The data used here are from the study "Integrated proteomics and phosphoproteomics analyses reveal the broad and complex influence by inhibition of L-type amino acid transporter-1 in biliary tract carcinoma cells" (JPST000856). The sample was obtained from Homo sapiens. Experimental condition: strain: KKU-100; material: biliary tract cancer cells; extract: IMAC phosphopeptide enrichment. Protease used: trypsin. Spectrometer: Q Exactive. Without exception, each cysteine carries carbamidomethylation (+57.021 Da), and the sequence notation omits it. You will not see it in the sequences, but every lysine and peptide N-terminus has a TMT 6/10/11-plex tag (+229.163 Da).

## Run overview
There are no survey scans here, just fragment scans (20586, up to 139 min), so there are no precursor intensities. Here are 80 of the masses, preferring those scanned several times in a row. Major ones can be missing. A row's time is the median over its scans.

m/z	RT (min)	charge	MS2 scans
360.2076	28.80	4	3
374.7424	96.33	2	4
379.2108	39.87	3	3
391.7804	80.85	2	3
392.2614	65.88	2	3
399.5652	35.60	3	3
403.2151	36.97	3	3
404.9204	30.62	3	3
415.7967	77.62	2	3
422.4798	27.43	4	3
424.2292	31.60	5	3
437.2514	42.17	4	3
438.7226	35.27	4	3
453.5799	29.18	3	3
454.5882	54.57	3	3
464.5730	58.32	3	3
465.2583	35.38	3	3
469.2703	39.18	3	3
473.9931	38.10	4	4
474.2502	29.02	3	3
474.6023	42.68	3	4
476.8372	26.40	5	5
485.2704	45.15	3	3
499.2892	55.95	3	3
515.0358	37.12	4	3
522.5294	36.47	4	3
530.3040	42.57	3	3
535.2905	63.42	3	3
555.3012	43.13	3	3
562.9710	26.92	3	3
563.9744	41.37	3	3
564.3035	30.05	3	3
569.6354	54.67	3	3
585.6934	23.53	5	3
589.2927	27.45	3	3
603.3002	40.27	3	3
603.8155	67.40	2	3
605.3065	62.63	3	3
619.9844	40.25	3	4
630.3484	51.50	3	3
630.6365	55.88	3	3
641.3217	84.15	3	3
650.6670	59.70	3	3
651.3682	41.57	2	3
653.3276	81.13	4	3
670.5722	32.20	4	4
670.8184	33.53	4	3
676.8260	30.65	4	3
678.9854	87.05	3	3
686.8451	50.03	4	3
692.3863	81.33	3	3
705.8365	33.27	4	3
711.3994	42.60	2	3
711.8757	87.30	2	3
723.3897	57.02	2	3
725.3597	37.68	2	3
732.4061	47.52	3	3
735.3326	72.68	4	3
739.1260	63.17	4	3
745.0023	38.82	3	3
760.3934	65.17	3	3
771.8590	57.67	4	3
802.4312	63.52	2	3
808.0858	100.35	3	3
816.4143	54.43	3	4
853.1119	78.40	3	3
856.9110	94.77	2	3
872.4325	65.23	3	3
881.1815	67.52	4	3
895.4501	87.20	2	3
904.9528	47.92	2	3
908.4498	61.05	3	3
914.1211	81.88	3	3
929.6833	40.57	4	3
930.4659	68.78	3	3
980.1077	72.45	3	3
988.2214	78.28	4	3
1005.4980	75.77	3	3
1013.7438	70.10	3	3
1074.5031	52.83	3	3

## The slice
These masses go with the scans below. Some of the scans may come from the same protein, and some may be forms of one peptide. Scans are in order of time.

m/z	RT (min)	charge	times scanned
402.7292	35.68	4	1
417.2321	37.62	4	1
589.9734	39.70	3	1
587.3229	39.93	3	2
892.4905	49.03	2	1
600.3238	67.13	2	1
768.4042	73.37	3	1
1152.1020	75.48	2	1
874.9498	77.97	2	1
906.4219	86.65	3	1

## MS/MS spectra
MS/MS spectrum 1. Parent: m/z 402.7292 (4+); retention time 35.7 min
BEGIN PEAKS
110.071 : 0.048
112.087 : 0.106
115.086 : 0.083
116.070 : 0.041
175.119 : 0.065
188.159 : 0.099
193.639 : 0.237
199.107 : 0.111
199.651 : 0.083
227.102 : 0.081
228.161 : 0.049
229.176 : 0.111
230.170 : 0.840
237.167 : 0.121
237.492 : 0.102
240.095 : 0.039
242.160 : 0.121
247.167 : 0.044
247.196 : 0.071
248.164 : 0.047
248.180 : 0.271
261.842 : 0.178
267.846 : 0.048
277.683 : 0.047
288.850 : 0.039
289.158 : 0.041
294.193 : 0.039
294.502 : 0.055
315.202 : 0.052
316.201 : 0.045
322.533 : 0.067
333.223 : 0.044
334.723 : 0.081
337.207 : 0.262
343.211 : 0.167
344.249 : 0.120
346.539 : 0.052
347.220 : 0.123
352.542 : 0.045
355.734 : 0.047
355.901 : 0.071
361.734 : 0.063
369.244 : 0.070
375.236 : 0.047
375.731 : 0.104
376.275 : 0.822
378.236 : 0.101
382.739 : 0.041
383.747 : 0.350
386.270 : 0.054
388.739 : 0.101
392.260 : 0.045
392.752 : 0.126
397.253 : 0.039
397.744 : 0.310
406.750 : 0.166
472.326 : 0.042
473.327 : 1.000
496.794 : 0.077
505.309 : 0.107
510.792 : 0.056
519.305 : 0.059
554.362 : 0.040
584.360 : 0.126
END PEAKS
Peptide matches:
#1 RVS[+79.9663]RTPEPK, strong
From: Serine/arginine repetitive matrix protein 1 (SRRM1, Q8IYB3)
Marked peaks:
y1 376.275
y2 473.327
y2(2+) 237.167
b1 386.270
b1(2+) 193.639
y3-H2O 584.360
b3-H3PO4 554.362
b3-H3PO4(2+) 277.683
b4-H3PO4(2+) 355.734
b7-H3PO4(2+) 519.305
parent-H3PO4(4+) 378.236
Imm-R-NH3 112.087
intact tag 230.170

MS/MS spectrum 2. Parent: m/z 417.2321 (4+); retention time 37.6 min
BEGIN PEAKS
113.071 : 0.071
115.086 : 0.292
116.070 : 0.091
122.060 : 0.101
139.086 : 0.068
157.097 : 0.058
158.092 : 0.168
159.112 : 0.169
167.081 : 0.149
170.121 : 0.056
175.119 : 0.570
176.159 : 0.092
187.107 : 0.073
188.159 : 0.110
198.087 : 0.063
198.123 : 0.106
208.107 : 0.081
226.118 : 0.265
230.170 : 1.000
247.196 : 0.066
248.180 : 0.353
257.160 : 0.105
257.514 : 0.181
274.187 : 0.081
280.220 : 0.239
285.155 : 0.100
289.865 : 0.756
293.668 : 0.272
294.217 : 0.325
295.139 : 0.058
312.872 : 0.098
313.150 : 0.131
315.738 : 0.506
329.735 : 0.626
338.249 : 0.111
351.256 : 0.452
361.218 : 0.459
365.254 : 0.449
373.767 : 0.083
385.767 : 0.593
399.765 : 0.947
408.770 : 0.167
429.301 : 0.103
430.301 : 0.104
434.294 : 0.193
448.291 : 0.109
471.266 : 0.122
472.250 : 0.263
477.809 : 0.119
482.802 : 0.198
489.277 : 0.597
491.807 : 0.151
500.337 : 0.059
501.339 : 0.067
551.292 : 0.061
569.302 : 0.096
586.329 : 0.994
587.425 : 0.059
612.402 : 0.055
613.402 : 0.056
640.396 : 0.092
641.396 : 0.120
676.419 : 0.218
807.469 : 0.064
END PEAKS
Peptide matches:
#1 KAAS[+79.9663]PSPQSVR, strong
#2 KAASPS[+79.9663]PQSVR, very weak
From: Serine/arginine repetitive matrix protein 1 (SRRM1, Q8IYB3)
Marked peaks (top candidate):
y1 175.119
y2 274.187
y3 361.218
y4 489.277
y5 586.329
y5(2+) 293.668
b1 587.425
b1(2+) 294.217
b2(2+) 329.735
b3(2+) 365.254
y1-NH3 158.092
y2-NH3 257.160
y4-H2O 471.266
y4-NH3 472.250
y5-NH3 569.302
y5-NH3(2+) 285.155
b4-H3PO4(2+) 399.765
b5-H3PO4(2+) 448.291
b6-H3PO4(2+) 491.807
internal-SV-CO 159.112
internal-SV 187.107
internal-PQ-CO 198.123
internal-PQ 226.118
internal-SPQ-H2O 295.139
internal-SPQ 313.150
intact tag 230.170

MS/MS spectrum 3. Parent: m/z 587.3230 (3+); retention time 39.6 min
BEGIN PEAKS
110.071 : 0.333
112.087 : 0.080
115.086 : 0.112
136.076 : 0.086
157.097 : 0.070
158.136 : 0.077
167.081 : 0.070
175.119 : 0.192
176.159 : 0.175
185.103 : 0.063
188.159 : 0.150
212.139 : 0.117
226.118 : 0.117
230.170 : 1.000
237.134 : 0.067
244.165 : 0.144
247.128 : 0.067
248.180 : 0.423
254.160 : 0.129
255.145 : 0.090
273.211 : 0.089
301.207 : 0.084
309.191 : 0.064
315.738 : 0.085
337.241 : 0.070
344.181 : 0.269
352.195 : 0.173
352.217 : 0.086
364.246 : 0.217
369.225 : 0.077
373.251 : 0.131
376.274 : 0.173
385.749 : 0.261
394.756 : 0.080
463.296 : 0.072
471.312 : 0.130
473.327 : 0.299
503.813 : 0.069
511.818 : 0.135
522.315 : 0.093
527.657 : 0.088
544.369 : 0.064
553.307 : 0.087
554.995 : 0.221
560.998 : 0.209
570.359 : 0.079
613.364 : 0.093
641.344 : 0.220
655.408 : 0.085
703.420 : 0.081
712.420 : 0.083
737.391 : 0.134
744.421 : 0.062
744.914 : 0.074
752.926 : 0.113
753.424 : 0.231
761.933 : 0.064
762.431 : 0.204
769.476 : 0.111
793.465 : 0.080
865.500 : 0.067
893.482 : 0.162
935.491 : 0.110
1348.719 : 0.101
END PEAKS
Peptide matches:
#1 AKS[+79.9663]PTPSPSPPR, strong
#2 AKSPT[+79.9663]PSPSPPR, very weak
From: Serine/arginine repetitive matrix protein 1 (SRRM1, Q8IYB3)
Marked peaks (top candidate):
y1 175.119
y3 369.225
y5 553.307
y7 737.391
y9 935.491
b1 301.207
y2-H2O 254.160
y2-NH3 255.145
y3-NH3 352.195
b3-H3PO4(2+) 364.246
b5-H3PO4(2+) 463.296
b6-H3PO4(2+) 511.818
a1 273.211
Imm-R-NH3 112.087
intact tag 230.170

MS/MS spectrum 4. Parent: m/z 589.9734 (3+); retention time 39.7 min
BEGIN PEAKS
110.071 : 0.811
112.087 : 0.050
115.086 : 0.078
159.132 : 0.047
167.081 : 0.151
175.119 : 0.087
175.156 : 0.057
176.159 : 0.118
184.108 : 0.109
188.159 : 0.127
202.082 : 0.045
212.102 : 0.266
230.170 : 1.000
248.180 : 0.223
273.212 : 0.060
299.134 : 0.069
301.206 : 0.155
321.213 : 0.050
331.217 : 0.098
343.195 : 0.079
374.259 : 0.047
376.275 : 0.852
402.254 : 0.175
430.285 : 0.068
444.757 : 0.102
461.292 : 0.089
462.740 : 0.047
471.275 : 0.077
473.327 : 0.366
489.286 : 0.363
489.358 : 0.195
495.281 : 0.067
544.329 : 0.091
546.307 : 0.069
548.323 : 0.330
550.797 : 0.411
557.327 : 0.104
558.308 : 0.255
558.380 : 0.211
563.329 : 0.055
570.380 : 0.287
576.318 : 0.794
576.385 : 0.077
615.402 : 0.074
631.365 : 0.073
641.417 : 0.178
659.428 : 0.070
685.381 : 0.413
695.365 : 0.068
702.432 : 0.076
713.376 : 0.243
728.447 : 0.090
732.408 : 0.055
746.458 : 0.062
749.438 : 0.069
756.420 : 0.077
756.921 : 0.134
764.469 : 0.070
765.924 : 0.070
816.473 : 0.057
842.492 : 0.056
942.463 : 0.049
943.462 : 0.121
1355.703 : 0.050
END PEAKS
Peptide matches:
#1 ATSSHPNSTS[+79.9663]LK, weak
#2 ATSSHPNST[+79.9663]SLK, very weak
#3 ATSSHPNS[+79.9663]TSLK, very weak
From: E3 ubiquitin/ISG15 ligase TRIM25 (TRIM25, Q14258)
Marked peaks (top candidate):
y1 376.275
y2 489.358
b1 301.206
b2 402.254
b3 489.286
b4 576.318
b5 713.376
b7(2+) 462.740
y3-H3PO4 558.380
y4-H3PO4 659.428
y5-H3PO4 746.458
b3-H2O 471.275
b4-H2O 558.308
b5-H2O 695.365
a1 273.212
a2 374.259
a3 461.292
a4 548.323
a5 685.381
internal-PN-CO 184.108
internal-NS 202.082
internal-PN 212.102
internal-PNS 299.134
Imm-H 110.071
intact tag 230.170

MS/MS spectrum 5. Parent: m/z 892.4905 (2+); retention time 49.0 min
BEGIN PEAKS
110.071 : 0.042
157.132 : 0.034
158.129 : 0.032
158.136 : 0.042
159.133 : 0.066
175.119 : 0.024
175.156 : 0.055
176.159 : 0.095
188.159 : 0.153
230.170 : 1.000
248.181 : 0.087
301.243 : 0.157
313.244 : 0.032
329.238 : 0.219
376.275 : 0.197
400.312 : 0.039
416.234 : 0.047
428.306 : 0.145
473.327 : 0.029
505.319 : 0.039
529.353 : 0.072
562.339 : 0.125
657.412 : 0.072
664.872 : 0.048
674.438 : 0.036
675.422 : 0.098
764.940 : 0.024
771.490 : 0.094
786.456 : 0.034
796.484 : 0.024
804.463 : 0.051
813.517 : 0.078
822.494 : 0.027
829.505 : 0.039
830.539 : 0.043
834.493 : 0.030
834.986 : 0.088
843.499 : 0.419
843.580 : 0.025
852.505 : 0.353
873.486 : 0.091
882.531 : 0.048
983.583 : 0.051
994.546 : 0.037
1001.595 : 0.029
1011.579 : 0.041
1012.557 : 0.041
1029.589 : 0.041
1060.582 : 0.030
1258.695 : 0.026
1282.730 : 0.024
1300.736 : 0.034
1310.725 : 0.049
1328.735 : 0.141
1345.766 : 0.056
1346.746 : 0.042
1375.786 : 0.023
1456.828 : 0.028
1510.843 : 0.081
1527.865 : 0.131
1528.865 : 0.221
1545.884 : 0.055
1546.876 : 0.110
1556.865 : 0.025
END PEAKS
Peptide matches:
#1 VVTQRS[+79.9663]EIGEK, very strong
From: Centrosomal protein of 170 kDa (CEP170, Q5SW79)
Marked peaks:
y1 376.275
y2 505.319
y3 562.339
y4 675.422
y5 804.463
b1 329.238
b2 428.306
b3 529.353
b4 657.412
b5 813.517
y5-H2O 786.456
y6-H3PO4 873.486
y7-H3PO4 1029.589
y9-H3PO4 1258.695
b5-NH3 796.484
b6-H3PO4 882.531
b7-H3PO4 1011.579
b10-H3PO4 1310.725
a1 301.243
a2 400.312
parent-H3PO4(2+) 843.499
intact tag 230.170

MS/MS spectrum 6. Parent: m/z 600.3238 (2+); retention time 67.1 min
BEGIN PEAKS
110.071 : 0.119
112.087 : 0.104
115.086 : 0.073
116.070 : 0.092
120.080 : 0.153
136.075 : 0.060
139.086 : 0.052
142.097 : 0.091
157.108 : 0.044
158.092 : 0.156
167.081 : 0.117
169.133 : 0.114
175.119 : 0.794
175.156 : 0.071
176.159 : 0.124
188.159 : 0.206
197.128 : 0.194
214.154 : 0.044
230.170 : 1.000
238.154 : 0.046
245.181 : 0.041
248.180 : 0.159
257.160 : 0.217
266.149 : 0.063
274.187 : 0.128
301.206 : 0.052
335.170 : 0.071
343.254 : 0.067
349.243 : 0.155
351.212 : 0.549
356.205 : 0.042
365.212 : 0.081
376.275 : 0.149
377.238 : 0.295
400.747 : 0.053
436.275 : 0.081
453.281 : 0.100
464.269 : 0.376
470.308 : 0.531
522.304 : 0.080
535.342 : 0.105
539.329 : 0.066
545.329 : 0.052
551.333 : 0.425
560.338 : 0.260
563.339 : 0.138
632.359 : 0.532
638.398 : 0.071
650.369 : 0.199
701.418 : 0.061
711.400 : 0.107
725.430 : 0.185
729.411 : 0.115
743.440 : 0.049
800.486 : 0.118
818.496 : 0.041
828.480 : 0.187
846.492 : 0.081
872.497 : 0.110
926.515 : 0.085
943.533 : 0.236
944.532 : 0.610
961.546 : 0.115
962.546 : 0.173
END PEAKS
Peptide matches:
#1 FSVS[+79.9663]PVVR, very strong
From: Elongation factor 2 (EEF2, P13639)
Marked peaks:
y1 175.119
y2 274.187
y4 470.308
b1 377.238
b2 464.269
b3 563.339
y1-H2O 157.108
y1-NH3 158.092
y2-NH3 257.160
y4-NH3 453.281
y5-H3PO4 539.329
y6-H3PO4 638.398
y7-H3PO4 725.430
b3-H2O 545.329
b4-H3PO4 632.359
b5-H3PO4 729.411
b6-H3PO4 828.480
a1 349.243
a2 436.275
a3 535.342
parent-H3PO4(2+) 551.333
internal-PV-CO 169.133
internal-PV 197.128
Imm-R-NH3 112.087
Imm-F 120.080
intact tag 230.170

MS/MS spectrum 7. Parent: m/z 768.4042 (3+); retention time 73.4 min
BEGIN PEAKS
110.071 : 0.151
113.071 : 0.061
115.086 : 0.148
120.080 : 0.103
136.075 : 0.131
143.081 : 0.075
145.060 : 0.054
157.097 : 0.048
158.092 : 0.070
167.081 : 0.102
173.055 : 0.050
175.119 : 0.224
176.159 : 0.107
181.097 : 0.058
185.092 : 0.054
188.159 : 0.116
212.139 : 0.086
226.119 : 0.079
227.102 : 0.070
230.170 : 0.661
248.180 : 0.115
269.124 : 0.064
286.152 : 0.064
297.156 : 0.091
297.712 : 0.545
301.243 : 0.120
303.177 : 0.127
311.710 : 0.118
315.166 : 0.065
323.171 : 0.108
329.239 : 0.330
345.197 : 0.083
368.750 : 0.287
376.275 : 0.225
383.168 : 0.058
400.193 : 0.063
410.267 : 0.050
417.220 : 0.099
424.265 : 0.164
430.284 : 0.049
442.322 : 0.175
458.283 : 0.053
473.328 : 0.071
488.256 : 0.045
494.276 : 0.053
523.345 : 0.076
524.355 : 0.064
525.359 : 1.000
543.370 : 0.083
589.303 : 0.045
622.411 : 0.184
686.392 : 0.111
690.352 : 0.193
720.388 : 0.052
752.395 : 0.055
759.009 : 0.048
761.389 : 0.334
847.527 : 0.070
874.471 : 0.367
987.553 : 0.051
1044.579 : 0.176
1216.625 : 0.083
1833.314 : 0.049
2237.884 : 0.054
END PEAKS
Peptide matches:
#1 VLT[+79.9663]PPQAAGDGILATTANQR, very strong
From: PHD finger protein 12 (PHF12, Q96QT6)
Marked peaks:
y1 175.119
y2 303.177
y3 417.220
y4 488.256
y5 589.303
y6 690.352
y7 761.389
y8 874.471
y9 987.553
y10 1044.579
y12 1216.625
b1 329.239
b2 442.322
b4 720.388
y1-NH3 158.092
y2-NH3 286.152
y3-NH3 400.193
b3-H3PO4 525.359
b4-H3PO4 622.411
b6-H3PO4 847.527
a1 301.243
internal-AA-CO 115.086
internal-AA 143.081
internal-GD-CO 145.060
internal-GD 173.055
internal-PQ 226.119
internal-PQA 297.156
internal-PPQ 323.171
intact tag 230.170

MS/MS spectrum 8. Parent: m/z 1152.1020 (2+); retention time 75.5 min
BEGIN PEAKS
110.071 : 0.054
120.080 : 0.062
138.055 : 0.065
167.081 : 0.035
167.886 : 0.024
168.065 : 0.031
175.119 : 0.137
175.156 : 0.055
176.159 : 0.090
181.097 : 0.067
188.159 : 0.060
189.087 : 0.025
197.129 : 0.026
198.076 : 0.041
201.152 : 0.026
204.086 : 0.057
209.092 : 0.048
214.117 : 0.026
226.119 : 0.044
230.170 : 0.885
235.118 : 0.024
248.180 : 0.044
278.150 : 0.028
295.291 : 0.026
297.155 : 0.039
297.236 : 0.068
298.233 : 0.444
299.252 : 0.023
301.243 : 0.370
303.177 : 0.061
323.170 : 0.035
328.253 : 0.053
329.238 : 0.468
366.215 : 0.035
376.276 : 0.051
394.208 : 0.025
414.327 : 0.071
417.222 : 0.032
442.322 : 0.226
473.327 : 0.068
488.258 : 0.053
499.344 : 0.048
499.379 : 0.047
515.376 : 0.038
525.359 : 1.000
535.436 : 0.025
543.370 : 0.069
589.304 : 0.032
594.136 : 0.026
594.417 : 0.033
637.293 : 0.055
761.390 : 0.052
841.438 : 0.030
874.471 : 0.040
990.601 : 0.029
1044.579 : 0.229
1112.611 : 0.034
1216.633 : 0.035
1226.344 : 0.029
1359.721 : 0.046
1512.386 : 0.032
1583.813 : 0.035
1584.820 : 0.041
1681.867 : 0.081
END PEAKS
Same neutral mass as scan 7, in a different charge state, but 2 min later. Shared peaks include that scan's y2, y3, y4, y5, y7, y8, y10 and y12.
Peptide matches:
#1 VLT[+79.9663]PPQAAGDGILATTANQR, very strong
From: PHD finger protein 12 (PHF12, Q96QT6)
Marked peaks:
y1 175.119
y2 303.177
y3 417.222
y4 488.258
y5 589.304
y7 761.390
y8 874.471
y10 1044.579
y12 1216.633
y16 1583.813
b1 329.238
b2 442.322
b3-H3PO4 525.359
a1 301.243
a2 414.327
internal-PQ 226.119
internal-PQA 297.155
internal-PPQ 323.170
internal-PPQA 394.208
intact tag 230.170
y16 iso1 1584.820

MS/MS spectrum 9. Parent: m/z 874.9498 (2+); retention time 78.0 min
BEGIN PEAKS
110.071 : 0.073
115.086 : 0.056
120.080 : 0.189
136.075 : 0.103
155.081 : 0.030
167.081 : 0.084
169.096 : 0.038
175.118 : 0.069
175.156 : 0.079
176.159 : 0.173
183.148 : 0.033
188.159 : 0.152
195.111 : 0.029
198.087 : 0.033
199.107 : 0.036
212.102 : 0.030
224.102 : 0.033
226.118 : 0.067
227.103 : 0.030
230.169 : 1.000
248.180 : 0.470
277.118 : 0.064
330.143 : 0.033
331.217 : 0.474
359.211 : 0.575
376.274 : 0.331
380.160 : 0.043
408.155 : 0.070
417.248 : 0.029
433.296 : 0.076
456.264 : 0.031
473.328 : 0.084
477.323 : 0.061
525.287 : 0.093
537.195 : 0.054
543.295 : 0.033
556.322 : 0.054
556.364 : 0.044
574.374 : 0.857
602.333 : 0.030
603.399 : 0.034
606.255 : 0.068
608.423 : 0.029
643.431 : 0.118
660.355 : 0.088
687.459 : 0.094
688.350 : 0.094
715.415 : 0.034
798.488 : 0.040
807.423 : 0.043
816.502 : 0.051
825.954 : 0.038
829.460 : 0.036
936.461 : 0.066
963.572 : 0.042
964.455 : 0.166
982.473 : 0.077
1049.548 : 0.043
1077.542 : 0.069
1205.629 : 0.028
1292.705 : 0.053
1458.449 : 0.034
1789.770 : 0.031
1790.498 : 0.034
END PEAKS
Peptide matches:
#1 EPS[+79.9663]YFEIPTK, very strong
From: Centrosomal protein of 170 kDa (CEP170, Q5SW79) (or a close relative)
Marked peaks:
y1 376.274
y2 477.323
y3 574.374
y4 687.459
y5 816.502
y6 963.572
b1 359.211
b2 456.264
y3-H2O 556.364
y5-H2O 798.488
y9-H3PO4 1292.705
b3-H3PO4 525.287
b4-H3PO4 688.350
b6-H3PO4 964.455
b7-H3PO4 1077.542
a1 331.217
parent-H3PO4(2+) 825.954
internal-PT 199.107
internal-FE 277.118
Imm-F 120.080
Imm-Y 136.075
intact tag 230.169

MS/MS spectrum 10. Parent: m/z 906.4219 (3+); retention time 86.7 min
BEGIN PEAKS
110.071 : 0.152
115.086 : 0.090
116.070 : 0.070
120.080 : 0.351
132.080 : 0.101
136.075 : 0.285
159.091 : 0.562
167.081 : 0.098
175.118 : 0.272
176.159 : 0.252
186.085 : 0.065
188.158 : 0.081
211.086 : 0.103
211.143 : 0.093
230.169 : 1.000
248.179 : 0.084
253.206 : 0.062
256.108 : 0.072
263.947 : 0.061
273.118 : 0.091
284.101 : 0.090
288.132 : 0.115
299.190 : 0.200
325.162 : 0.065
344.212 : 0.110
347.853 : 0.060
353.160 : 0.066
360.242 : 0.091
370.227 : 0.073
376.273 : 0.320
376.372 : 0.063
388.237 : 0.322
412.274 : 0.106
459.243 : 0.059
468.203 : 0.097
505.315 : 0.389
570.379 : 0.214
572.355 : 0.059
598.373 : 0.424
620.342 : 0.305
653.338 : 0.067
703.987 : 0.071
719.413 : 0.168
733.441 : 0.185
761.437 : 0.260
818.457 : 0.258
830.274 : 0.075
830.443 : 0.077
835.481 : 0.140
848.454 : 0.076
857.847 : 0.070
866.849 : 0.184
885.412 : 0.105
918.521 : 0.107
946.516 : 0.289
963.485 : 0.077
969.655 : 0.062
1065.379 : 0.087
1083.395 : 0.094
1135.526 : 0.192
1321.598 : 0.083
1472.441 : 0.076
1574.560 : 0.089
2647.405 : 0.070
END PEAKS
Peptide matches:
#1 GTPLYGQPS[+79.9663]WWGDDEVDEK, very strong
From: Centrosomal protein of 170 kDa (CEP170, Q5SW79)
Marked peaks:
y1 376.273
y2 505.315
y3 620.342
y4 719.413
y5 848.454
y6 963.485
y8 1135.526
y9 1321.598
b2 388.237
b4 598.373
b5 761.437
b6 818.457
b7 946.516
y5-H2O 830.443
b2-H2O 370.227
a2 360.242
a4 570.379
a5 733.441
a7 918.521
internal-GQ 186.085
internal-PL 211.143
Imm-Y 136.075
Imm-W 159.091
intact tag 230.169

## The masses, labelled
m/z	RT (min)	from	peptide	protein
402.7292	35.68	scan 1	RVS[+79.9663]RTPEPK	SRRM1
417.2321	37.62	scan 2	KAAS[+79.9663]PSPQSVR (site uncertain)	SRRM1
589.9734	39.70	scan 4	ATSSHPNSTS[+79.9663]LK (site uncertain)	TRIM25
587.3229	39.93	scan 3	AKS[+79.9663]PTPSPSPPR (site uncertain)	SRRM1
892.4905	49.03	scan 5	VVTQRS[+79.9663]EIGEK	CEP170
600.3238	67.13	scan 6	FSVS[+79.9663]PVVR	EEF2
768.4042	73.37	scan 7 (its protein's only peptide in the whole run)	VLT[+79.9663]PPQAAGDGILATTANQR	PHF12 (rests on one peptide)
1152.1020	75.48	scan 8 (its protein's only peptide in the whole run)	VLT[+79.9663]PPQAAGDGILATTANQR	PHF12 (rests on one peptide)
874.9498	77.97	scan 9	EPS[+79.9663]YFEIPTK	CEP170 (or a close relative)
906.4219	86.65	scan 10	GTPLYGQPS[+79.9663]WWGDDEVDEK	CEP170

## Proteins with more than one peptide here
- Scans 1, 2 and 3: 3 peptides of Serine/arginine repetitive matrix protein 1 (SRRM1, Q8IYB3). These scans cover residues 723-731, 735-745 and 789-800 of its 904 residues.
- Scans 5, 9 and 10: 3 peptides of Centrosomal protein of 170 kDa (CEP170, Q5SW79). These scans cover residues 173-191, 237-246 and 662-672 of its 1584 residues. 1 of the peptides could also come from a close relative.